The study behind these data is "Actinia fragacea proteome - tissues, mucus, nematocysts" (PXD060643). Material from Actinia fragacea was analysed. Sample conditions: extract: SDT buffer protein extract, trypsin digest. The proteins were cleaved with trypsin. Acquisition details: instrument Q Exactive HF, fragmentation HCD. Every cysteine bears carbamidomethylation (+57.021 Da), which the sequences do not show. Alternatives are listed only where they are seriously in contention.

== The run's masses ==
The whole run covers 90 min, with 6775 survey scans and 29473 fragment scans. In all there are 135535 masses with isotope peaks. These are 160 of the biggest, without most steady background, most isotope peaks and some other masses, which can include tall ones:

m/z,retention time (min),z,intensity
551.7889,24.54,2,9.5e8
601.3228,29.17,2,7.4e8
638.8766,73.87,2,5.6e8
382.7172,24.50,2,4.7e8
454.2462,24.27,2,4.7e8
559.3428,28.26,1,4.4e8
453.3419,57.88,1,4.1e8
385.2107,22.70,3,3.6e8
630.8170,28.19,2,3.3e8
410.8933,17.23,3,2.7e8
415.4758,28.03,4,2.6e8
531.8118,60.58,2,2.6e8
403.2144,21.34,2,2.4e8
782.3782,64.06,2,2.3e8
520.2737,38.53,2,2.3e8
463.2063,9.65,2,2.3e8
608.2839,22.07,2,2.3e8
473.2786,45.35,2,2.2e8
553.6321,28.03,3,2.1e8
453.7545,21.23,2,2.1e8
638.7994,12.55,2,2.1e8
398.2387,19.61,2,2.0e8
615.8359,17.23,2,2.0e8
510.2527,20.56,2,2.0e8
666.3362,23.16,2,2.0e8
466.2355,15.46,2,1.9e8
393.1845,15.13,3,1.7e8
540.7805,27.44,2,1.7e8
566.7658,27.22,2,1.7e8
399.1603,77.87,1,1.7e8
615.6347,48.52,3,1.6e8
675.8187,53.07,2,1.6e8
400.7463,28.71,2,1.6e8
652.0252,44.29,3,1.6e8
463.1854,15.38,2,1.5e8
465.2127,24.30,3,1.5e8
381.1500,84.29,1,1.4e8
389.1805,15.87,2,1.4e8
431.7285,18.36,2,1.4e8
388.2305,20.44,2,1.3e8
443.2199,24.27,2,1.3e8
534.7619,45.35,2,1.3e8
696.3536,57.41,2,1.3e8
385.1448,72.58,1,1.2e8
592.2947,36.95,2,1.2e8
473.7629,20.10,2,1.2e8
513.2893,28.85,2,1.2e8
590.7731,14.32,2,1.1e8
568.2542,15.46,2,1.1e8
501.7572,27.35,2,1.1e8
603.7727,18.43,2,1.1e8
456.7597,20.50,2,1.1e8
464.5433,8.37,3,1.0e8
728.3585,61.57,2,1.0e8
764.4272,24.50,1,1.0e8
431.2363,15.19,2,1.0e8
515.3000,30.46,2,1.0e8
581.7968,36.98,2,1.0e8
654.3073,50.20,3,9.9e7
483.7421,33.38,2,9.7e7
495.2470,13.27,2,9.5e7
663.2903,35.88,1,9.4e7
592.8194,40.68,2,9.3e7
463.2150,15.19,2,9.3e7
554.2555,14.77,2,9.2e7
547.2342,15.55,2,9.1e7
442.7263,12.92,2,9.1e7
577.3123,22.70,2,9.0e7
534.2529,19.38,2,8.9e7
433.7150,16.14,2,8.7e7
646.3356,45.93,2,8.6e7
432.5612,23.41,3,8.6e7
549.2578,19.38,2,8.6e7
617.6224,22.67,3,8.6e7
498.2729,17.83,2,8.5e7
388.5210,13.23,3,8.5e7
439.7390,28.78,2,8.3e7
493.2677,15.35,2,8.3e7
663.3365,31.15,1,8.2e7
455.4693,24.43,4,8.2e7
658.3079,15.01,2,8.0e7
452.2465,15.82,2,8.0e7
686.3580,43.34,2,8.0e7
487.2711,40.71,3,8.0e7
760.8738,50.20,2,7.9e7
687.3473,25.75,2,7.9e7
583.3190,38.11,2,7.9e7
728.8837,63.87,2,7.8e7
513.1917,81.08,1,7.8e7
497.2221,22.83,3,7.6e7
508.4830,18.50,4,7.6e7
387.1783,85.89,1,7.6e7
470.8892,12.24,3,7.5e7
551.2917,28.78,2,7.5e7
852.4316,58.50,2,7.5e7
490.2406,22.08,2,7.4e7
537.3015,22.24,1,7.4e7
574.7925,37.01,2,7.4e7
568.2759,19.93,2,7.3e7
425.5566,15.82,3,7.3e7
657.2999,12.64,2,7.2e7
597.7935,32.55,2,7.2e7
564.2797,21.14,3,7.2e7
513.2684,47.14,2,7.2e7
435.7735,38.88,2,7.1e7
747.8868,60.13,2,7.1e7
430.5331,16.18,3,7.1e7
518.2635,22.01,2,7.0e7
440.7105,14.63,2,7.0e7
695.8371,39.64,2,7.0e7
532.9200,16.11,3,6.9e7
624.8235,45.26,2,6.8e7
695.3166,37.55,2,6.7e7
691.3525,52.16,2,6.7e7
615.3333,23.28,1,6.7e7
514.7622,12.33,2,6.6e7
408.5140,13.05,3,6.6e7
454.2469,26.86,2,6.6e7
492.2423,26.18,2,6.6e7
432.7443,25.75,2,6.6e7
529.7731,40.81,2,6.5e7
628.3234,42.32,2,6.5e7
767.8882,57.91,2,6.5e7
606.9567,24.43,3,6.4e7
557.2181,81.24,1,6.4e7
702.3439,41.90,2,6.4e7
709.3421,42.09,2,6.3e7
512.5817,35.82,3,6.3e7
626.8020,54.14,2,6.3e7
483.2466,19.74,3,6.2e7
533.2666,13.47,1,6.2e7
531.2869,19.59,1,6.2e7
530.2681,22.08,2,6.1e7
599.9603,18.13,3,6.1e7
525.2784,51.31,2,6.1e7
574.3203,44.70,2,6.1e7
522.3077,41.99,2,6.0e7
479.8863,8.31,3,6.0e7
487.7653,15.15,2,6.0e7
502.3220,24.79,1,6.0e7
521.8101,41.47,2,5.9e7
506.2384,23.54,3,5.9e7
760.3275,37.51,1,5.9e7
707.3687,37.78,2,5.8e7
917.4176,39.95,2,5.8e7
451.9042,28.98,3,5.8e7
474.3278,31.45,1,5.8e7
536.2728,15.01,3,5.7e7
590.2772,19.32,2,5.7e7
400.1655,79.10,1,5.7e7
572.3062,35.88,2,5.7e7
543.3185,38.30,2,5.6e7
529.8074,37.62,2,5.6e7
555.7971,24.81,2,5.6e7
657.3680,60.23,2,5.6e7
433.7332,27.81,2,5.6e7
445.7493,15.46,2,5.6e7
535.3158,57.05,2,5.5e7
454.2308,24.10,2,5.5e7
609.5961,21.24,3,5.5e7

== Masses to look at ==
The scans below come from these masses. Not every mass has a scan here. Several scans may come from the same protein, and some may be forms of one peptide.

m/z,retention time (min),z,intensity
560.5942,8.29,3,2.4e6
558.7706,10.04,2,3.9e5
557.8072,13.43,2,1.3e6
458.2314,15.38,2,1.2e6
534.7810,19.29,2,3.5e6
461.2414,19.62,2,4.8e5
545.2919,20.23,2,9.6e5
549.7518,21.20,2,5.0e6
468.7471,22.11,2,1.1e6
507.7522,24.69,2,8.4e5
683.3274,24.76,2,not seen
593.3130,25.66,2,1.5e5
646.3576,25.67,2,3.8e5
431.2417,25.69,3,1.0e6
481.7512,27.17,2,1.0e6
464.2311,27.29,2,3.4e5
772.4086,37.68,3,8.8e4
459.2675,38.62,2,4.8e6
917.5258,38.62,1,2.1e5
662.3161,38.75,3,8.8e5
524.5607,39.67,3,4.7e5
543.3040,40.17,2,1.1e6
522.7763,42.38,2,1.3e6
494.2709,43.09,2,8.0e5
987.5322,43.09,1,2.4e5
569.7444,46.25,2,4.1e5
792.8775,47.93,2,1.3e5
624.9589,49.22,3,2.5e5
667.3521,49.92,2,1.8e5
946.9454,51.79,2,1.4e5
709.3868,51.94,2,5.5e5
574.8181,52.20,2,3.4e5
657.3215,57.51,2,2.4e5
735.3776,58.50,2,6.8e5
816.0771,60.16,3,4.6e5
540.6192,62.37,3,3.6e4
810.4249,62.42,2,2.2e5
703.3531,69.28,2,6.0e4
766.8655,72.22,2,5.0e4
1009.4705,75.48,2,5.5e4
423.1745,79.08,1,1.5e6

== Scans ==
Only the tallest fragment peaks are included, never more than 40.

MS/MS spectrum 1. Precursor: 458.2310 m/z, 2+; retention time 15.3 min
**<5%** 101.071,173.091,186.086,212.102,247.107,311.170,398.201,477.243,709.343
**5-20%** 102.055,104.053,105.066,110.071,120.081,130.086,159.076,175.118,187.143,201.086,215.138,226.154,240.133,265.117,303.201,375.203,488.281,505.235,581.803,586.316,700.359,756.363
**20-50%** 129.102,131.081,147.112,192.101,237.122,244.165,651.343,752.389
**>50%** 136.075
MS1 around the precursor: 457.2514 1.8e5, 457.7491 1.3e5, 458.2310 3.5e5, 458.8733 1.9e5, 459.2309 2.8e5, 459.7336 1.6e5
Peptide call: YTYGQGVK 0.99
From: CD109 antigen (LOC116299474, A0A6P8I7L3, Actinia tenebrosa)
Fragment annotation: 136.075 [Y immonium]; 651.343 [y6]; 129.102 [y1-H2O]; 237.122 [a2]; 147.112 [y1]; 752.389 [y7]; 488.281 [y5]; 130.086 [y1-NH3]; 265.117 [b2]; 303.201 [y3]; 101.071 [Q immonium]; 186.086 [internal GQ]; 247.107 [b2-H2O]

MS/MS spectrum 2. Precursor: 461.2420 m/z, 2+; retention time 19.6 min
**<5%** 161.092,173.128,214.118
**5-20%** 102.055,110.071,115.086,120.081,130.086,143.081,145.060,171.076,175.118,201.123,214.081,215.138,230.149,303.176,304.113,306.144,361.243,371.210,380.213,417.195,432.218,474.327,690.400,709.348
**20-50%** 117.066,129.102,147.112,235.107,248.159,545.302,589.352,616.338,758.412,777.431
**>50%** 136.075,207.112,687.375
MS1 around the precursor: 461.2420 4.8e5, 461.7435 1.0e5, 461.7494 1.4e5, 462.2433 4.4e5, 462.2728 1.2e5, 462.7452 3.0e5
Peptide call: YAAALEGAR 0.99
From: Uncharacterized protein LOC116289438 (LOC116289438, A0A6P8HHZ6, Actinia tenebrosa)
Fragment annotation: 136.075 [Y immonium]; 687.375 [y7]; 207.112 [a2]; 235.107 [b2]; 758.412 [y8]; 616.338 [y6]; 545.302 [y5]; 303.176 [y3]; 432.218 [y4]; 175.118 [y1]; 306.144 [b3]; 143.081 [internal AA]; 102.055 [E immonium]; 115.086 [internal AA-CO]; 214.118 [internal AAA]

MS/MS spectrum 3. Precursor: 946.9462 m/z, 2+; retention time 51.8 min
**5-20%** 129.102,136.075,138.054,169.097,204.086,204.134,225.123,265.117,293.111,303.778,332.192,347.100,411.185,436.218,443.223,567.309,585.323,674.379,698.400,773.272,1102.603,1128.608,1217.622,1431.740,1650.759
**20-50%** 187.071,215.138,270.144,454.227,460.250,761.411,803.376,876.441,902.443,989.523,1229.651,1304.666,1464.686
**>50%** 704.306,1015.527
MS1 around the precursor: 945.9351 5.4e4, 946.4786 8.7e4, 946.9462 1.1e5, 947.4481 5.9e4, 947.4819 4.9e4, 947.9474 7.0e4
Peptide call: ELGECSDLLDSTIQQGK 0.99
From: Tensin-2-like (LOC116292063, A0A6P8HR52, Actinia tenebrosa)
Fragment annotation: 876.441 [y8]; 989.523 [y9]; 1304.666 [y12]; 761.411 [y7]; 215.138 [a2]; 1464.686 [y13]; 460.250 [y4]; 332.192 [y3]; 204.134 [y2]; 1102.603 [y10]; 347.100 [internal GEC]; 443.223 [y4-NH3]; 1217.622 [y11]; 411.185 [b4-H2O]; 674.379 [y6]; 773.272 [b7-H2O]; 225.123 [b2-H2O]; 129.102 [y1-H2O]; 1650.759 [y15]
Probably co-isolated: YEPATTTIIVVPDEESK (2+), giving 293.111 [b2]; 704.306 [y6]; 803.376 [y7]; 902.443 [y8]; 1015.527 [y9]; 1128.608 [y10]; 1229.651 [y11]

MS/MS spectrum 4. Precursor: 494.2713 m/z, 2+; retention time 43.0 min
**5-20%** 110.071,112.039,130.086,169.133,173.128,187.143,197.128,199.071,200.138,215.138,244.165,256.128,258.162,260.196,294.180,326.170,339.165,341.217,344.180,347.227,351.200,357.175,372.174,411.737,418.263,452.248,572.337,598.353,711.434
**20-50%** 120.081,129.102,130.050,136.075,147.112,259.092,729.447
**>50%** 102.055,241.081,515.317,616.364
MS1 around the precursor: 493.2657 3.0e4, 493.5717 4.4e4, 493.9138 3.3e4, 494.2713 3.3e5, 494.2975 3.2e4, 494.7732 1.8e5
Peptide call: (ac)-SELTPASIK 0.99
From: Heterogeneous nuclear ribonucleoprotein U-like protein 1 (LOC116303734, A0A6P8IS67, Actinia tenebrosa)
Fragment annotation: 515.317 [y5]; 616.364 [y6]; 102.055 [a1]; 241.081 [b2-H2O]; 130.050 [b1]; 259.092 [b2]; 129.102 [y1-H2O]; 729.447 [y7]; 147.112 [y1]; 215.138 [internal LT]; 347.227 [y3]; 130.086 [y1-NH3]; 258.162 [y5²⁺]; 344.180 [a3]; 372.174 [b3]; 256.128 [internal PAS]; 197.128 [internal LT-H2O]; 418.263 [y4]; 711.434 [y7-H2O]; 598.353 [y6-H2O]; 260.196 [y2]; 357.175 [internal TPAS]; 187.143 [internal LT-CO]

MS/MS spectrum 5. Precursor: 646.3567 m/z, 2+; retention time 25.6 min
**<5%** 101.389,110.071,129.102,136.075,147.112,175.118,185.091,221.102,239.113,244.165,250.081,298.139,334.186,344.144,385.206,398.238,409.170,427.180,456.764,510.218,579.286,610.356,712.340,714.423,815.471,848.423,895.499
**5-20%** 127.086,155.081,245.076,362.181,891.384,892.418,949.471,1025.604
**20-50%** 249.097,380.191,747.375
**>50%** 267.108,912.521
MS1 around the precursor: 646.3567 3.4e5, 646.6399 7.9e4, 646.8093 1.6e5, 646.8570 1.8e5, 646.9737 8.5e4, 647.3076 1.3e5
Peptide call: EHIPTAQLVQR 0.99
From: Proteasome subunit alpha type (LOC116299572, A0A6P8I685, Actinia tenebrosa)
Fragment annotation: 912.521 [y8]; 267.108 [b2]; 380.191 [b3]; 249.097 [b2-H2O]; 1025.604 [y9]; 362.181 [b3-H2O]; 175.118 [y1]; 110.071 [H immonium]; 456.764 [y8²⁺]; 815.471 [y7]; 895.499 [y8-NH3]; 239.113 [a2]; 714.423 [y6]; 610.356 [internal PTAQLV]

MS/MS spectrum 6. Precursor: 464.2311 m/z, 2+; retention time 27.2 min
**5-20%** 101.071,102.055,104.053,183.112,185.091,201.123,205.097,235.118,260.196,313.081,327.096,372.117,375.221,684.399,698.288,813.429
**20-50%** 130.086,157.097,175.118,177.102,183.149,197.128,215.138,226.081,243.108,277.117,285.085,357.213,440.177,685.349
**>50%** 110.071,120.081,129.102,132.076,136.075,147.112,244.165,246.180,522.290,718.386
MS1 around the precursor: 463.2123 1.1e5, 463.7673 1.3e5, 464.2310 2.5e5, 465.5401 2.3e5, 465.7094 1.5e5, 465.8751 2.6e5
Peptide call: NQYFEVK 0.99
From: CD109 antigen (LOC116299474, A0A6P8I7L3, Actinia tenebrosa)
Fragment annotation: 129.102 [y1-H2O]; 120.081 [F immonium]; 136.075 [Y immonium]; 147.112 [y1]; 522.290 [y4]; 246.180 [y2]; 130.086 [y1-NH3]; 685.349 [y5]; 277.117 [internal FE]; 440.177 [internal YFE]; 357.213 [y3-H2O]; 243.108 [b2]; 226.081 [b2-NH3]; 102.055 [E immonium]; 375.221 [y3]; 101.071 [Q immonium]

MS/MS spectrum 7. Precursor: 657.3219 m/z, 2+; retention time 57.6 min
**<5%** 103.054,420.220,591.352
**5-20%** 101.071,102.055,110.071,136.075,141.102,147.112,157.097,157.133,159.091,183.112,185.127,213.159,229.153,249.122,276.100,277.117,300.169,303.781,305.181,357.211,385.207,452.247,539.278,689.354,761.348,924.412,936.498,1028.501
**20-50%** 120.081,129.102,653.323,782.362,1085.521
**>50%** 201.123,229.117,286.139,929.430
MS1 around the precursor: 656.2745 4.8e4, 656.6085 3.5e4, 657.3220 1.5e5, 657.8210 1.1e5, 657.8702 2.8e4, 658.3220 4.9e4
Peptide call: DLGVFENSFSAK 0.99
From: Alpha-galactosidase (LOC116299921, A0A6P8I8V6, Actinia tenebrosa)
Fragment annotation: 929.430 [y8]; 201.123 [a2]; 286.139 [b3]; 229.117 [b2]; 1085.521 [y10]; 129.102 [y1-H2O]; 120.081 [F immonium]; 782.362 [y7]; 653.323 [y6]; 357.211 [a4]; 147.112 [y1]; 305.181 [y3]; 385.207 [b4]; 277.117 [internal FE]; 1028.501 [y9]; 452.247 [y4]; 539.278 [y5]; 157.097 [internal GV]; 249.122 [internal FE-CO]; 102.055 [E immonium]

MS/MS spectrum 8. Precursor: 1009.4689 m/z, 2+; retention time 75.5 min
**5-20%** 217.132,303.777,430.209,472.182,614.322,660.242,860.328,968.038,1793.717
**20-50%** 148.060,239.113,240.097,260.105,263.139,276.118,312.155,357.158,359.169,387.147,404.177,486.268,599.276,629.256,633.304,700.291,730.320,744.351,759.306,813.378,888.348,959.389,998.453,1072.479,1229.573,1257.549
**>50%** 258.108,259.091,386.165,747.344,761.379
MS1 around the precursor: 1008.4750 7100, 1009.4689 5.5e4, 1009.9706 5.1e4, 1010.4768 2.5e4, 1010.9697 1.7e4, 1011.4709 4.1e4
Peptide call: unassigned

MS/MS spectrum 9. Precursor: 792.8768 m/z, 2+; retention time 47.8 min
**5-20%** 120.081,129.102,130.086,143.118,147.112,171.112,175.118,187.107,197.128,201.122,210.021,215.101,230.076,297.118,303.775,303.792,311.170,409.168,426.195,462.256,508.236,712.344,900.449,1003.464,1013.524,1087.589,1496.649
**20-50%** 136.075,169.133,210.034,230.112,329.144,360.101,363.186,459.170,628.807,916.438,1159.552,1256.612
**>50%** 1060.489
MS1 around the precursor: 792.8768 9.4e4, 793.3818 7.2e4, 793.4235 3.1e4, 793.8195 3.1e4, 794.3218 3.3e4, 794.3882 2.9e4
Peptide call: VDNPVGSGFSYVTDK 0.99
From: Retinoid-inducible serine carboxypeptidase (LOC116295736, A0A6P8I3Y2, Actinia tenebrosa)
Fragment annotation: 1060.489 [y10]; 169.133 [internal PV-CO]; 1256.612 [y12]; 329.144 [b3]; 916.438 [y8]; 1159.552 [y11]; 628.807 [y12²⁺]; 363.186 [y3]; 136.075 [Y immonium]; 1003.464 [y9]; 230.076 [internal DN]; 215.101 [b2]; 129.102 [y1-H2O]; 147.112 [y1]; 201.122 [internal VT]; 508.236 [b5-NH3]; 187.107 [a2]; 426.195 [b4]; 712.344 [y6]; 130.086 [y1-NH3]; 120.081 [F immonium]; 197.128 [internal PV]; 409.168 [b4-NH3]; 462.256 [y4]; 311.170 [internal NPV]

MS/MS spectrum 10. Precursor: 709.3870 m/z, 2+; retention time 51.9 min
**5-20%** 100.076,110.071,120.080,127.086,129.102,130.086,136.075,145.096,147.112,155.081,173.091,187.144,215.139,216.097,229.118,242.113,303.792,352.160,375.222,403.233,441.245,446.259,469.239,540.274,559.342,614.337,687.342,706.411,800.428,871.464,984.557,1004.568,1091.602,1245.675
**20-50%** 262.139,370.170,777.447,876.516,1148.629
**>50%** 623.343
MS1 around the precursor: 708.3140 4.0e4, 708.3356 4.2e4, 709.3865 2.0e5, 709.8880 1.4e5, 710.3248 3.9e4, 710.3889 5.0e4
Peptide call: ATPGSQVAFLAIDK 0.99
From: CD109 antigen (LOC116299474, A0A6P8I7L3, Actinia tenebrosa)
Fragment annotation: 623.343 [y12²⁺]; 777.447 [y7]; 262.139 [y2]; 1148.629 [y11]; 876.516 [y8]; 370.170 [internal PGSQ]; 155.081 [b2-H2O]; 614.337 [y12-H2O²⁺]; 1245.675 [y12]; 446.259 [y4]; 129.102 [y1-H2O]; 147.112 [y1]; 469.239 [internal PGSQV]; 173.091 [b2]; 145.096 [a2]; 120.080 [F immonium]; 242.113 [internal PGS]; 706.411 [y6]; 375.222 [y3]; 559.342 [y5]; 1091.602 [y10]; 1004.568 [y9]; 540.274 [internal PGSQVA]; 130.086 [y1-NH3]; 403.233 [internal AFLA]; 216.097 [internal SQ]; 229.118 [internal ID]

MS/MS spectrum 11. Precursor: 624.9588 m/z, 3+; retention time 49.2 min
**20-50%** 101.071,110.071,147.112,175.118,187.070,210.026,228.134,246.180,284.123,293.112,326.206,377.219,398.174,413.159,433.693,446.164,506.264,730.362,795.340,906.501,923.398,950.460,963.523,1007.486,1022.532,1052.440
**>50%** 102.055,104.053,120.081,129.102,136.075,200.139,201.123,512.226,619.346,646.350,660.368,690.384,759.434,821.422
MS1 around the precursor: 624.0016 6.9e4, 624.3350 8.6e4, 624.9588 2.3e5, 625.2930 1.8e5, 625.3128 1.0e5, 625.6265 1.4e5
Peptide call: AGHM(ox)VPADAGEMALEMVK 0.99
From: Retinoid-inducible serine carboxypeptidase (LOC116295736, A0A6P8I3Y2, Actinia tenebrosa)
Fragment annotation: 690.384 [y6]; 821.422 [y7]; 512.226 [b5]; 104.053 [M immonium]; 129.102 [y1-H2O]; 619.346 [y5]; 102.055 [E immonium]; 101.071 [a2]; 1007.486 [y9]; 147.112 [y1]; 413.159 [b4]; 506.264 [y4]; 284.123 [internal PAD]; 187.070 [internal AD]; 377.219 [y3]; 795.340 [b8]; 950.460 [y8]; 398.174 [b8²⁺]; 1052.440 [b11]; 923.398 [b10]; 110.071 [H immonium]; 246.180 [y2]; 433.693 [b9²⁺]
Probably co-isolated: DGNGFISAAELR (2+), giving 175.118 [y1]; 646.350 [y6]; 759.434 [y7]; 906.501 [y8]; 963.523 [y9]

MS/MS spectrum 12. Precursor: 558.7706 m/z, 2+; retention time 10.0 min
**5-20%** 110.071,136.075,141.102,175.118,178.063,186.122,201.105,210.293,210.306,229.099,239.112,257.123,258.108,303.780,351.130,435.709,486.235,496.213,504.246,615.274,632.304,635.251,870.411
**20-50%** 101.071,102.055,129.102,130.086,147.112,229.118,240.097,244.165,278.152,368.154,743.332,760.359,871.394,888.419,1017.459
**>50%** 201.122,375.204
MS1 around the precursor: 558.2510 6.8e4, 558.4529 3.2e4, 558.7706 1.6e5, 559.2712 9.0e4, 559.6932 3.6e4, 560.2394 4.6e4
Peptide call: VEQQQEPMK 0.99
From: 26S proteasome complex subunit SEM1 (LOC116286432, A0A6P8H091, Actinia tenebrosa)
Fragment annotation: 375.204 [y3]; 201.122 [a2]; 129.102 [y1-H2O]; 871.394 [y7-NH3]; 147.112 [y1]; 888.419 [y7]; 229.118 [b2]; 240.097 [internal EQ-H2O]; 101.071 [Q immonium]; 130.086 [y1-NH3]; 102.055 [E immonium]; 760.359 [y6]; 743.332 [y6-NH3]; 1017.459 [y8]; 278.152 [y2]; 632.304 [y5]; 435.709 [y7-H2O²⁺]; 258.108 [internal EQ]; 486.235 [y4-H2O]; 504.246 [y4]; 615.274 [y5-NH3]; 257.123 [internal QQ]; 870.411 [y7-H2O]; 201.105 [internal PM-CO]; 229.099 [internal PM]

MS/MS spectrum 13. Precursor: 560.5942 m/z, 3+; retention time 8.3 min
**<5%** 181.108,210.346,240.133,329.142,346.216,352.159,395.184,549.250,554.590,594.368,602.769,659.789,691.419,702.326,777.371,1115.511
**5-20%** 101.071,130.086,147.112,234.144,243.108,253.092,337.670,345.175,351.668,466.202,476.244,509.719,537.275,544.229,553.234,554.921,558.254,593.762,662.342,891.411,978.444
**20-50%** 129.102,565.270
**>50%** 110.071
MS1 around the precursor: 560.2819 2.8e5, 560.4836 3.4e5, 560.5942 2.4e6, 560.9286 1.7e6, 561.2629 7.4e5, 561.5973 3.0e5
Peptide call: HDVNVHSNDSVNQSK 0.75
Fragment annotation: 110.071 [H immonium]; 129.102 [y1-H2O]; 565.270 [b5]; 253.092 [b2]; 553.234 [b10²⁺]; 466.202 [b4]; 978.444 [y9]; 544.229 [b10-H2O²⁺]; 234.144 [y2]; 537.275 [a5]; 147.112 [y1]; 509.719 [b9²⁺]; 351.668 [b6²⁺]; 476.244 [y4]; 130.086 [y1-NH3]; 662.342 [y6]; 593.762 [b11-H2O²⁺]; 554.921 [prec-NH3³⁺]; 345.175 [y3-NH3]; 101.071 [Q immonium]; 558.254 [y10²⁺]; 891.411 [y8]; 243.108 [internal NQ]; 602.769 [b11²⁺]; 659.789 [b12²⁺]; 554.590 [prec-H2O³⁺]; 549.250 [y10-H2O²⁺]; 395.184 [b7²⁺]; 777.371 [y7]; 329.142 [internal DVN]; 1115.511 [y10]; 702.326 [b6]; 352.159 [b3]

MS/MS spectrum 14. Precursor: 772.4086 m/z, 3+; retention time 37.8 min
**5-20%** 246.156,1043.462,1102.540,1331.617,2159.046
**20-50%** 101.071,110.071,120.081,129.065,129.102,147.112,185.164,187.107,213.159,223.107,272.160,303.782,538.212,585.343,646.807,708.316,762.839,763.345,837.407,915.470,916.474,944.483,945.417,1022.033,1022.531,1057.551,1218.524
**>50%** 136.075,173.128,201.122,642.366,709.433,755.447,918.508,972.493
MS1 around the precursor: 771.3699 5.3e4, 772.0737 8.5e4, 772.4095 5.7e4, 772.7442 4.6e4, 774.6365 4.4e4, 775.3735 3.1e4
Peptide call: SLAVGELSHSSNTLYIGGRPQK via the M+1 peak 0.90
From: Tensin-2-like (LOC116292063, A0A6P8HR52, Actinia tenebrosa)
Fragment annotation: 642.366 [y6]; 173.128 [a2]; 201.122 [b2]; 918.508 [y8]; 972.493 [y18²⁺]; 755.447 [y7]; 136.075 [Y immonium]; 272.160 [b3]; 1057.551 [y20²⁺]; 1022.531 [y19²⁺ M+1]; 147.112 [y1]; 110.071 [H immonium]; 585.343 [y5]; 129.102 [y1-H2O]; 101.071 [Q immonium]; 1022.033 [y19²⁺]

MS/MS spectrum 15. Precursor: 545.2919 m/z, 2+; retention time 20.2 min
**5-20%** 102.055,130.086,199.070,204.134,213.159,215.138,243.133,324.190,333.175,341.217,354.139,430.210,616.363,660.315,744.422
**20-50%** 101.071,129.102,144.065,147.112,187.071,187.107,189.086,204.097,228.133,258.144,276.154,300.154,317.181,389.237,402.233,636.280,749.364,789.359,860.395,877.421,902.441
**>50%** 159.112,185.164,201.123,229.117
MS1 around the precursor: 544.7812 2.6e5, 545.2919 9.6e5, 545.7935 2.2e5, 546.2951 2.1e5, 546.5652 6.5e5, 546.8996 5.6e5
Peptide call: VIQISSEGEK 0.99
From: Uncharacterized protein LOC116289438 (LOC116289438, A0A6P8HHZ6, Actinia tenebrosa)
Fragment annotation: 185.164 [a2]; 101.071 [Q immonium]; 147.112 [y1]; 636.280 [y6]; 129.102 [y1-H2O]; 749.364 [y7]; 877.421 [y8]; 276.154 [y2]; 258.144 [y2-H2O]; 860.395 [y8-NH3]; 213.159 [b2]; 430.210 [y8-H2O²⁺]; 130.086 [y1-NH3]; 324.190 [b3-NH3]; 333.175 [y3]; 341.217 [b3]; 102.055 [E immonium]

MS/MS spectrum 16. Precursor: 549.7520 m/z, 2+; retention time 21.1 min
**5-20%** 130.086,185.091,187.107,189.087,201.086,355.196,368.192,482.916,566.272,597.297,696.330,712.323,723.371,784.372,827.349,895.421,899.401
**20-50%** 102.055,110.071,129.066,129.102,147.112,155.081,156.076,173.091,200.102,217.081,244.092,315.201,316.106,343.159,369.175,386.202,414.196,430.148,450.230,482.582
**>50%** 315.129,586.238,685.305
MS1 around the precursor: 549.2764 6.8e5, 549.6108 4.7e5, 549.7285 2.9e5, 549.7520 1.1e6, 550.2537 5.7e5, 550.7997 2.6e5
Peptide call: unassigned

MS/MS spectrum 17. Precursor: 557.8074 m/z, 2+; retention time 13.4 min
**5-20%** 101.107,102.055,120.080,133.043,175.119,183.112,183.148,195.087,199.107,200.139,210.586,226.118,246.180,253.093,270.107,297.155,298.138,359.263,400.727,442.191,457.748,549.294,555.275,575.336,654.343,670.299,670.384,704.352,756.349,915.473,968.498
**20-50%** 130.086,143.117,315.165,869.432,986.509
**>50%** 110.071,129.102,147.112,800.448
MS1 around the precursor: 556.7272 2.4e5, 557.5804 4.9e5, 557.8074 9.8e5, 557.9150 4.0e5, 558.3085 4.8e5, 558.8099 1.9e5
Peptide call: KADPQSELVK 0.99
From: Uncharacterized protein LOC116289438 (LOC116289438, A0A6P8HHZ6, Actinia tenebrosa)
Fragment annotation: 129.102 [y1-H2O]; 800.448 [y7]; 147.112 [y1]; 315.165 [b3]; 130.086 [y1-NH3]; 869.432 [b8]; 986.509 [y9]; 915.473 [y8]; 756.349 [b7]; 226.118 [internal PQ]; 246.180 [y2]; 555.275 [internal PQSEL]; 442.191 [internal PQSE]; 575.336 [y5]; 298.138 [b3-NH3]; 101.107 [a1]; 654.343 [internal PQSELV]; 200.139 [b2]; 968.498 [b9]; 297.155 [b3-H2O]; 549.294 [prec-NH3²⁺]; 359.263 [y3]; 183.112 [b2-NH3]; 400.727 [y7²⁺]; 102.055 [E immonium]

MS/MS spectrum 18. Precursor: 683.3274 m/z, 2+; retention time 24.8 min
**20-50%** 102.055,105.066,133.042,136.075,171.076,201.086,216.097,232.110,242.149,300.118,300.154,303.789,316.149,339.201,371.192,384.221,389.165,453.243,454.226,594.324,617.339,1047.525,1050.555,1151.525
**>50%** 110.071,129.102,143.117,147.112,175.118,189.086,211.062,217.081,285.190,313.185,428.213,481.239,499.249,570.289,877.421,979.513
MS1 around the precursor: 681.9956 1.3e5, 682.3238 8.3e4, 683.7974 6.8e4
Peptide call: TSEAVNASELESK via the M+1 peak 0.85
From: GrpE protein homolog (LOC116305516, A0A6P8IZZ6, Actinia tenebrosa)
Fragment annotation: 189.086 [b2]; 877.421 [y8]; 129.102 [y1-H2O]; 147.112 [y1]; 1047.525 [y10]; 300.118 [b3-H2O]; 102.055 [E immonium]; 171.076 [b2-H2O]; 389.165 [b4]

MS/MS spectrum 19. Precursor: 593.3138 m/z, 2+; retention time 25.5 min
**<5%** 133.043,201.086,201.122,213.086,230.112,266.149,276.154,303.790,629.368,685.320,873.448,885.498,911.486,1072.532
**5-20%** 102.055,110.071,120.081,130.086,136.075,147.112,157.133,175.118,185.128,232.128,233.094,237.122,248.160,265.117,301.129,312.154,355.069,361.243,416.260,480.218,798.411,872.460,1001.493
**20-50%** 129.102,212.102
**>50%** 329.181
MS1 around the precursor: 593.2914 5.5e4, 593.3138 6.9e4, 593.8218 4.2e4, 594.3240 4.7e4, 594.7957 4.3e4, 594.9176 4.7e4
Peptide call: LAENENVLQR 0.90
From: GrpE protein homolog (LOC116305516, A0A6P8IZZ6, Actinia tenebrosa)
Fragment annotation: 872.460 [y7]; 157.133 [a2]; 185.128 [b2]; 175.118 [y1]; 102.055 [E immonium]; 1001.493 [y8]; 416.260 [y3]; 1072.532 [y9]; 629.368 [y5]

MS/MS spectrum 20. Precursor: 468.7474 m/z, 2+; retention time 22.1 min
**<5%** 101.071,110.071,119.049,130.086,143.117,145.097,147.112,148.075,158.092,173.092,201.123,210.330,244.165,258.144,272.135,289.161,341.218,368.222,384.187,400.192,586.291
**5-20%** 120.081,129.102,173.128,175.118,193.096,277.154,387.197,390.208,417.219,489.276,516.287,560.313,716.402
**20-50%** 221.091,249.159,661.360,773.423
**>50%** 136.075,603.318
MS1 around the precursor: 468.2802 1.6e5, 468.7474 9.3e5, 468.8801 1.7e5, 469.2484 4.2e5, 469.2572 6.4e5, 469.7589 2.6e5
Peptide call: YGLSVQNR 0.99
From: Uncharacterized protein LOC116306472 isoform X1 (LOC116306472, A0A6P8J2W0, Actinia tenebrosa)
Fragment annotation: 136.075 [Y immonium]; 603.318 [y5]; 773.423 [y7]; 221.091 [b2]; 516.287 [y4]; 716.402 [y6]; 175.118 [y1]; 417.219 [y3]; 173.128 [internal LS-CO]; 193.096 [a2]; 201.123 [internal LS]; 289.161 [y2]; 101.071 [Q immonium]; 258.144 [internal GLS]; 400.192 [y3-NH3]; 158.092 [y1-NH3]; 586.291 [y5-NH3]; 272.135 [y2-NH3]
Probably co-isolated: YLTAVGTGR (2+), giving 277.154 [b2]; 390.208 [y4]; 489.276 [y5]; 560.313 [y6]; 661.360 [y7]

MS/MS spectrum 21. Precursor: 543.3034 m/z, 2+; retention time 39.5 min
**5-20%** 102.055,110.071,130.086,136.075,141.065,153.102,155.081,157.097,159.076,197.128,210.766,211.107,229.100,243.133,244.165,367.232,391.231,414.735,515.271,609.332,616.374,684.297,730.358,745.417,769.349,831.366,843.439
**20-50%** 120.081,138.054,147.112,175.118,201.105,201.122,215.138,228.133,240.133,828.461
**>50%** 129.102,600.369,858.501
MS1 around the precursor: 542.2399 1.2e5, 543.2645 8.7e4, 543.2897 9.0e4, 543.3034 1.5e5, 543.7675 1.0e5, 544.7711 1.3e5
Peptide call: GTVPMPGLVSK 0.90
From: Tensin-2-like (LOC116292063, A0A6P8HR52, Actinia tenebrosa)
Fragment annotation: 600.369 [y6]; 129.102 [y1-H2O]; 828.461 [y8]; 147.112 [y1]; 240.133 [b3-H2O]; 141.065 [b2-H2O]; 414.735 [y8²⁺]; 367.232 [internal PGLV]; 130.086 [y1-NH3]; 159.076 [b2]

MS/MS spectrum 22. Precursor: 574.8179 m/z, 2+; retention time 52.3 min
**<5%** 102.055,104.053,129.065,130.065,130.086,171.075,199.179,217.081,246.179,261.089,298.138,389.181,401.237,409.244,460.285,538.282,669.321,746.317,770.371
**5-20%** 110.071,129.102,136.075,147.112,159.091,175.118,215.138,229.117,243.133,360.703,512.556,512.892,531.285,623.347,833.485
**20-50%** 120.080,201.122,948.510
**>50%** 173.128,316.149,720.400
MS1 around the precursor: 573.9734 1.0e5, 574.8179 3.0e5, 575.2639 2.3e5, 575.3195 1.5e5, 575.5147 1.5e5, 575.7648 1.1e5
Peptide call: SLDLPYSVVR 0.99
From: CD109 antigen (LOC116299474, A0A6P8I7L3, Actinia tenebrosa)
Fragment annotation: 720.400 [y6]; 173.128 [a2]; 316.149 [b3]; 201.122 [b2]; 948.510 [y8]; 175.118 [y1]; 833.485 [y7]; 136.075 [Y immonium]; 360.703 [y6²⁺]; 623.347 [y5]; 229.117 [internal LD]; 460.285 [y4]; 298.138 [b3-H2O]

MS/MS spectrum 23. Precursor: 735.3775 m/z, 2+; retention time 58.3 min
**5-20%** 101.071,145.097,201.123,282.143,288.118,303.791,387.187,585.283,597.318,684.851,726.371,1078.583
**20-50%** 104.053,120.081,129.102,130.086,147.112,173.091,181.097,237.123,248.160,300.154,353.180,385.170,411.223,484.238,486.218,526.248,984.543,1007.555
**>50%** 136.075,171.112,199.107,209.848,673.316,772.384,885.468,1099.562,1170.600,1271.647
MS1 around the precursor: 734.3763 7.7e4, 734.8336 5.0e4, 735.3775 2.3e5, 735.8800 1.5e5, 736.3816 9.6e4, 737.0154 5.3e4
Peptide call: TPTADVLVFDYTK 0.99
From: Histone-binding protein RBBP7 (LOC116305312, A0A6P8IZ31, Actinia tenebrosa)
Fragment annotation: 171.112 [a2]; 199.107 [b2]; 1099.562 [y9]; 885.468 [y7]; 1271.647 [y11]; 673.316 [y5]; 1170.600 [y10]; 136.075 [Y immonium]; 772.384 [y6]; 984.543 [y8]; 411.223 [y3]; 486.218 [b5]; 129.102 [y1-H2O]; 248.160 [y2]; 385.170 [internal PTAD]; 147.112 [y1]; 181.097 [b2-H2O]; 120.081 [F immonium]; 526.248 [y4]; 130.086 [y1-NH3]; 300.154 [b3]; 353.180 [b4-H2O]; 173.091 [internal TA]; 484.238 [internal PTADV]; 288.118 [internal TAD]; 684.851 [y12²⁺]; 726.371 [prec-H2O²⁺]; 145.097 [internal TA-CO]; 585.283 [b6]; 282.143 [b3-H2O]; 387.187 [internal TADV]; 597.318 [internal PTADVL]

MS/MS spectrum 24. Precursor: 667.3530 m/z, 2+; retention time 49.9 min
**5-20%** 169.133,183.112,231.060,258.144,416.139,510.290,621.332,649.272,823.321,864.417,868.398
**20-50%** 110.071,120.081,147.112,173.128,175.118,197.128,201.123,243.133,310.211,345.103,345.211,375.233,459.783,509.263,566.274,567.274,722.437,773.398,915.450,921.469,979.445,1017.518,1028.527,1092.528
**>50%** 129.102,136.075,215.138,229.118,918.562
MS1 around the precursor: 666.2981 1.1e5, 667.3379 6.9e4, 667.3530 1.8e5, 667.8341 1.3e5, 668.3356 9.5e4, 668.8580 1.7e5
Peptide call: DDGGAPVLVYTVK 0.99
From: receptor protein-tyrosine kinase (LOC116300137, A0A6P8IBQ2, Actinia tenebrosa)
Fragment annotation: 136.075 [Y immonium]; 918.562 [y8]; 129.102 [y1-H2O]; 147.112 [y1]; 345.103 [b4]; 722.437 [y6]; 310.211 [internal PVL]; 459.783 [y8²⁺]; 416.139 [b5]; 231.060 [b2]; 510.290 [y4]

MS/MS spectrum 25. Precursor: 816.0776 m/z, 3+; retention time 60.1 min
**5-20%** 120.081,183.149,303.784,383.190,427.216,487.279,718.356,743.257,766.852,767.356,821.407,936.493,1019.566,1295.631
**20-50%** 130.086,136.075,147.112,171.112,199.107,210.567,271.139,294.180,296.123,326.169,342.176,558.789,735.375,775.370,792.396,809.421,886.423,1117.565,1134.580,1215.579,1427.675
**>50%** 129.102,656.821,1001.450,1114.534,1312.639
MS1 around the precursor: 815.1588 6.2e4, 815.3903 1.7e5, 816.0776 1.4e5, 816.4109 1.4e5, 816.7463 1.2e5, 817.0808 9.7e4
Peptide call: QGKPNGGLGPIDPTIDSNYDFLK 0.90
From: Beta-hexosaminidase (LOC116287940, A0A6P8HD84, Actinia tenebrosa)
Fragment annotation: 1001.450 [y8]; 1312.639 [y11]; 1114.534 [y9]; 656.821 [y11²⁺]; 129.102 [y1-H2O]; 136.075 [Y immonium]; 1117.565 [b12-NH3]; 147.112 [y1]; 1427.675 [y12]; 1134.580 [b12]; 886.423 [y7]; 809.421 [b9]; 1215.579 [y10]; 792.396 [b9-NH3]; 326.169 [internal PID]; 171.112 [internal GL]; 558.789 [b12-H2O²⁺]; 199.107 [internal PT]; 342.176 [internal NGGL]; 130.086 [y1-NH3]; 735.375 [b8-NH3]; 383.190 [internal GPID]; 427.216 [internal IDPT]; 1019.566 [b11]; 120.081 [F immonium]

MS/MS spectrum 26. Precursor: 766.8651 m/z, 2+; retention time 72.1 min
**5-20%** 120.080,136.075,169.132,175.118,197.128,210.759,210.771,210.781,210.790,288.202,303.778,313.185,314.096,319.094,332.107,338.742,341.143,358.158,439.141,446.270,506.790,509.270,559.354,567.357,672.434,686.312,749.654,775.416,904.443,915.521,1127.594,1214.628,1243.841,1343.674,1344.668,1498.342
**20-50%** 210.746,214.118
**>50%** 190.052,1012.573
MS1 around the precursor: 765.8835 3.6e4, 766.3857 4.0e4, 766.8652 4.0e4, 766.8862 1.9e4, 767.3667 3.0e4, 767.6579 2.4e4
Peptide call: (ac)-M(ox)ESDPNELLSALR 0.99
From: Amyloid beta A4 precursor protein-binding family B member 1-interacting protein-like isoform X1 (LOC116299314, A0A6P8I998, Actinia tenebrosa)
Fragment annotation: 1012.573 [y9]; 190.052 [b1]; 1127.594 [y10]; 672.434 [y6]; 446.270 [y4]; 1214.628 [y11]; 319.094 [b2]; 559.354 [y5]; 1344.668 [y12 M+1]; 1343.674 [y12]; 175.118 [y1]; 341.143 [internal PNE]; 314.096 [internal ESD-H2O]; 288.202 [y2]; 332.107 [internal ESD]; 506.790 [y9²⁺]; 915.521 [y8]

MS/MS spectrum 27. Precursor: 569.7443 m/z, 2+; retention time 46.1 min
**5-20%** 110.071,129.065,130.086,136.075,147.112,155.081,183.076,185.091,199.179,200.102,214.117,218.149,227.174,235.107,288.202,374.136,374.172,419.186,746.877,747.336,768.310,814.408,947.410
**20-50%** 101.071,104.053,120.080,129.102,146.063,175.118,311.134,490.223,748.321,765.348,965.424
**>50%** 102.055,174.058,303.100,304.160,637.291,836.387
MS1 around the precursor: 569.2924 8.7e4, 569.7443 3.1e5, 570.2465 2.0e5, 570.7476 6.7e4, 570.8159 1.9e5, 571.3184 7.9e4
Peptide call: (ac)-MEAQFADER 0.99
From: Uncharacterized protein LOC116289438 (LOC116289438, A0A6P8HHZ6, Actinia tenebrosa)
Fragment annotation: 304.160 [y2]; 637.291 [y5]; 174.058 [b1]; 303.100 [b2]; 102.055 [E immonium]; 836.387 [y7]; 146.063 [a1]; 765.348 [y6]; 490.223 [y4]; 120.080 [F immonium]; 175.118 [y1]; 965.424 [y8]; 104.053 [M immonium]; 748.321 [y6-NH3]; 101.071 [Q immonium]; 374.136 [b3]; 419.186 [y3]; 747.336 [y6-H2O]; 200.102 [internal AQ]; 947.410 [y8-H2O]; 374.172 [y6-H2O²⁺]

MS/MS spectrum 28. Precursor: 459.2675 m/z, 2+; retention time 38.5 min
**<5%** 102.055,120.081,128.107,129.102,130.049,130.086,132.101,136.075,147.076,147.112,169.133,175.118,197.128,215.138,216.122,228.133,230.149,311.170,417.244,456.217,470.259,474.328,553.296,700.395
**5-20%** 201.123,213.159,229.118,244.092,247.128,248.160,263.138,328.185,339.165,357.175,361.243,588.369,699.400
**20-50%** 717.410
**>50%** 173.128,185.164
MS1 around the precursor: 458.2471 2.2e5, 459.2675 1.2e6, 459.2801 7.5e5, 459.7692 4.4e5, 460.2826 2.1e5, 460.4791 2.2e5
Peptide call: SIENLLTK 0.99
From: Beta-hexosaminidase (LOC116287940, A0A6P8HD84, Actinia tenebrosa)
Fragment annotation: 173.128 [a2]; 717.410 [y6]; 201.123 [b2]; 357.175 [internal IEN]; 248.160 [y2]; 699.400 [y6-H2O]; 244.092 [internal EN]; 361.243 [y3]; 588.369 [y5]; 339.165 [internal IEN-H2O]; 147.112 [y1]; 129.102 [y1-H2O]; 130.086 [y1-NH3]; 470.259 [internal IENL]; 215.138 [internal LT]; 474.328 [y4]; 230.149 [y2-H2O]; 228.133 [internal NL]; 197.128 [internal LT-H2O]; 102.055 [E immonium]

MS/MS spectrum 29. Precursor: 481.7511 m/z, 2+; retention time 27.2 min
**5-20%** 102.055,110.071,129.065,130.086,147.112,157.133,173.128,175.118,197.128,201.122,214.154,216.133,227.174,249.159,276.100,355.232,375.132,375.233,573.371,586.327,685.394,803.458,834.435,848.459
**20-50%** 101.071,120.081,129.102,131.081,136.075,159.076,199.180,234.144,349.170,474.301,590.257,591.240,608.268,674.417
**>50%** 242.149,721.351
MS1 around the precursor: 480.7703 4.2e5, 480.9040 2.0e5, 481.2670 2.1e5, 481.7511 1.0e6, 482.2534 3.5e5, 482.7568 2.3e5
Peptide call: GAILQMDSK 0.99
From: CD109 antigen (LOC116299474, A0A6P8I7L3, Actinia tenebrosa)
Fragment annotation: 721.351 [y6]; 242.149 [b3]; 234.144 [y2]; 608.268 [y5]; 101.071 [a2]; 591.240 [y5-NH3]; 129.102 [y1-H2O]; 349.170 [y3]; 199.180 [internal IL-CO]; 590.257 [y5-H2O]; 147.112 [y1]; 129.065 [b2]; 834.435 [y7]; 130.086 [y1-NH3]; 214.154 [a3]; 355.232 [b4]; 227.174 [internal IL]; 375.132 [internal QMD]; 216.133 [y2-H2O]

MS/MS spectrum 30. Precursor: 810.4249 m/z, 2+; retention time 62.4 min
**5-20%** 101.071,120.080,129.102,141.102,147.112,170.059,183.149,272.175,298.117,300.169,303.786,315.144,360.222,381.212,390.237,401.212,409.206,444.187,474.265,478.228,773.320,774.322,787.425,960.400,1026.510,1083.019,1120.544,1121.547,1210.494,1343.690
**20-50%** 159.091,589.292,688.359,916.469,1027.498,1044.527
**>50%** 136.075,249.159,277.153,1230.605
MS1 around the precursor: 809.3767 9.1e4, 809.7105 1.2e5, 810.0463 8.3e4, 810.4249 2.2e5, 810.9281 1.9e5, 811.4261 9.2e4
Peptide call: YIIWQEVVDNNVK 0.99
From: Beta-hexosaminidase (LOC116287940, A0A6P8HD84, Actinia tenebrosa)
Fragment annotation: 277.153 [b2]; 249.159 [a2]; 1230.605 [y10]; 136.075 [Y immonium]; 916.469 [y8]; 1044.527 [y9]; 688.359 [y6]; 159.091 [W immonium]; 1027.498 [y9-NH3]; 589.292 [y5]; 787.425 [y7]; 1343.690 [y11]; 390.237 [b3]; 474.265 [y4]; 300.169 [internal IW]; 315.144 [internal WQ]; 147.112 [y1]; 360.222 [y3]; 272.175 [internal IW-CO]; 101.071 [Q immonium]; 129.102 [y1-H2O]; 444.187 [internal WQE]; 1026.510 [y9-H2O]

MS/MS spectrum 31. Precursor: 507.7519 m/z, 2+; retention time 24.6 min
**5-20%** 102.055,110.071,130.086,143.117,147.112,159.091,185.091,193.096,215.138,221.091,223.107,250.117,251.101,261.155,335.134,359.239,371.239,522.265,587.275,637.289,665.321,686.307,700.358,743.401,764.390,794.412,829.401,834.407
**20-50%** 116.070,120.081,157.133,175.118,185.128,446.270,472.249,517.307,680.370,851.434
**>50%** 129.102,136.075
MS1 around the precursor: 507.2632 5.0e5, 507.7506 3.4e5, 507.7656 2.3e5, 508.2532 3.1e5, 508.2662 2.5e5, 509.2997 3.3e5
Peptide call: YGNYASAIR 0.99
From: Uncharacterized protein LOC116289438 (LOC116289438, A0A6P8HHZ6, Actinia tenebrosa)
Fragment annotation: 136.075 [Y immonium]; 157.133 [internal AI-CO]; 517.307 [y5]; 851.434 [y8]; 175.118 [y1]; 680.370 [y6]; 446.270 [y4]; 185.128 [internal AI]; 794.412 [y7]; 834.407 [y8-NH3]; 335.134 [b3]; 221.091 [b2]; 193.096 [a2]; 359.239 [y3]

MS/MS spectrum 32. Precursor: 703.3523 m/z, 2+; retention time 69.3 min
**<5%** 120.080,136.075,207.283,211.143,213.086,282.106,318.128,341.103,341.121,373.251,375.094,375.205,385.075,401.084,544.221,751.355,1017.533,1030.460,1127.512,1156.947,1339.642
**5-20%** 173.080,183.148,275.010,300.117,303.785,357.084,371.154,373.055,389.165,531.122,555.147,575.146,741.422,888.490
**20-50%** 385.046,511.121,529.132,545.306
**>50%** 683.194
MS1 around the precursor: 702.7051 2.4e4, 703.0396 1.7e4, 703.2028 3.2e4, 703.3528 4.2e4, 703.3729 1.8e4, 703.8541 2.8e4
Peptide call: (ac)-STSAEFPVPGPFK 0.90
From: Coactosin-like protein (LOC116291949, A0A6P8HQV9, Actinia tenebrosa)
Fragment annotation: 545.306 [y5]; 371.154 [b4-H2O]; 300.117 [b3-H2O]; 741.422 [y7]; 888.490 [y8]; 389.165 [b4]; 1017.533 [y9]; 120.080 [F immonium]; 213.086 [b2-H2O]; 318.128 [b3]

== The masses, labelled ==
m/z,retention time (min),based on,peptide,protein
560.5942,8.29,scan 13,HDVNVHSNDSVNQSK (uncertain),-
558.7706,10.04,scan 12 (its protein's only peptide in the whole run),VEQQQEPMK,26S proteasome complex subunit SEM1 (A0A6P8H091) (rests on one peptide)
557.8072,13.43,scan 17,KADPQSELVK,Uncharacterized protein LOC116289438 (A0A6P8HHZ6)
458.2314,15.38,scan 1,YTYGQGVK,CD109 antigen (A0A6P8I7L3)
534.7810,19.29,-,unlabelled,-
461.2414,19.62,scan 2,YAAALEGAR,Uncharacterized protein LOC116289438 (A0A6P8HHZ6)
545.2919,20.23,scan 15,VIQISSEGEK,Uncharacterized protein LOC116289438 (A0A6P8HHZ6)
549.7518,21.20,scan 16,unlabelled,-
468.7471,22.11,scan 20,YGLSVQNR,Uncharacterized protein LOC116306472 isoform X1 (A0A6P8J2W0)
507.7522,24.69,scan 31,YGNYASAIR,Uncharacterized protein LOC116289438 (A0A6P8HHZ6)
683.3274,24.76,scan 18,TSEAVNASELESK via the M+1 peak,GrpE protein homolog (A0A6P8IZZ6)
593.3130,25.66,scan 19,LAENENVLQR,GrpE protein homolog (A0A6P8IZZ6)
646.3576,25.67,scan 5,EHIPTAQLVQR,Proteasome subunit alpha type (A0A6P8I685)
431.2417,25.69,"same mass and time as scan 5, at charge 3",EHIPTAQLVQR,Proteasome subunit alpha type (A0A6P8I685)
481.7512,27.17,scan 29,GAILQMDSK,CD109 antigen (A0A6P8I7L3)
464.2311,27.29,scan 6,NQYFEVK,CD109 antigen (A0A6P8I7L3)
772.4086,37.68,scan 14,SLAVGELSHSSNTLYIGGRPQK via the M+1 peak,Tensin-2-like (A0A6P8HR52)
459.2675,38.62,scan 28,SIENLLTK,Beta-hexosaminidase (A0A6P8HD84)
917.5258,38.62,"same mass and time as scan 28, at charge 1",SIENLLTK,Beta-hexosaminidase (A0A6P8HD84)
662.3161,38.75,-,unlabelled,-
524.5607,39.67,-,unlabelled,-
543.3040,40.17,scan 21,GTVPMPGLVSK,Tensin-2-like (A0A6P8HR52)
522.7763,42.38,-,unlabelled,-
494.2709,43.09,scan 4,(ac)-SELTPASIK,Heterogeneous nuclear ribonucleoprotein U-like protein 1 (A0A6P8IS67)
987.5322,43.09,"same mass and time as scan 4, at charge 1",(ac)-SELTPASIK,Heterogeneous nuclear ribonucleoprotein U-like protein 1 (A0A6P8IS67)
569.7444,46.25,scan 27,(ac)-MEAQFADER,Uncharacterized protein LOC116289438 (A0A6P8HHZ6)
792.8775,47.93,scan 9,VDNPVGSGFSYVTDK,Retinoid-inducible serine carboxypeptidase (A0A6P8I3Y2)
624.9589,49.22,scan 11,AGHM(ox)VPADAGEMALEMVK,Retinoid-inducible serine carboxypeptidase (A0A6P8I3Y2)
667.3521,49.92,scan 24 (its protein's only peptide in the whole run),DDGGAPVLVYTVK,receptor protein-tyrosine kinase (A0A6P8IBQ2) (rests on one peptide)
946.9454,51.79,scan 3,ELGECSDLLDSTIQQGK,Tensin-2-like (A0A6P8HR52)
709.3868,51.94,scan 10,ATPGSQVAFLAIDK,CD109 antigen (A0A6P8I7L3)
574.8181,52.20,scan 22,SLDLPYSVVR,CD109 antigen (A0A6P8I7L3)
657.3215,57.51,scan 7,DLGVFENSFSAK,Alpha-galactosidase (A0A6P8I8V6)
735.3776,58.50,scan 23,TPTADVLVFDYTK,Histone-binding protein RBBP7 (A0A6P8IZ31)
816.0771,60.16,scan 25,QGKPNGGLGPIDPTIDSNYDFLK,Beta-hexosaminidase (A0A6P8HD84)
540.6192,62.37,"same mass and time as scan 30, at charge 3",YIIWQEVVDNNVK,Beta-hexosaminidase (A0A6P8HD84)
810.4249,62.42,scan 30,YIIWQEVVDNNVK,Beta-hexosaminidase (A0A6P8HD84)
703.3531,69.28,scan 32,(ac)-STSAEFPVPGPFK,Coactosin-like protein (A0A6P8HQV9)
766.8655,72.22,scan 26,(ac)-M(ox)ESDPNELLSALR,Amyloid beta A4 precursor protein-binding family B member 1-interacting protein-like isoform X1 (A0A6P8I998)
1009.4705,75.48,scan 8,unlabelled,-
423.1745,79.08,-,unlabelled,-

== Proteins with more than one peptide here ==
- Scans 1, 6, 10, 22 and 29: 5 peptides of CD109 antigen (LOC116299474, A0A6P8I7L3, Actinia tenebrosa). These scans cover residues 212-218, 250-257, 491-499, 573-586 and 773-782 of its 1492 residues.
- Scans 2, 15, 17, 27 and 31: 5 peptides of Uncharacterized protein LOC116289438 (LOC116289438, A0A6P8HHZ6, Actinia tenebrosa). These scans cover residues 1-9, 61-79, 84-92 and 169-178 of its 346 residues.
- Scans 3, 14 and 21: 3 peptides of Tensin-2-like (LOC116292063, A0A6P8HR52, Actinia tenebrosa). These scans cover residues 659-675, 902-912 and 928-949 of its 1492 residues.
- Scans 9 and 11: 2 peptides of Retinoid-inducible serine carboxypeptidase (LOC116295736, A0A6P8I3Y2, Actinia tenebrosa). These scans cover residues 110-124 and 426-443 of its 448 residues.
- Scans 18 and 19: 2 peptides of GrpE protein homolog (LOC116305516, A0A6P8IZZ6, Actinia tenebrosa). These scans cover residues 57-69 and 95-104 of its 230 residues.
- Scans 25, 28 and 30: 3 peptides of Beta-hexosaminidase (LOC116287940, A0A6P8HD84, Actinia tenebrosa). These scans cover residues 287-294, 299-321 and 389-401 of its 547 residues.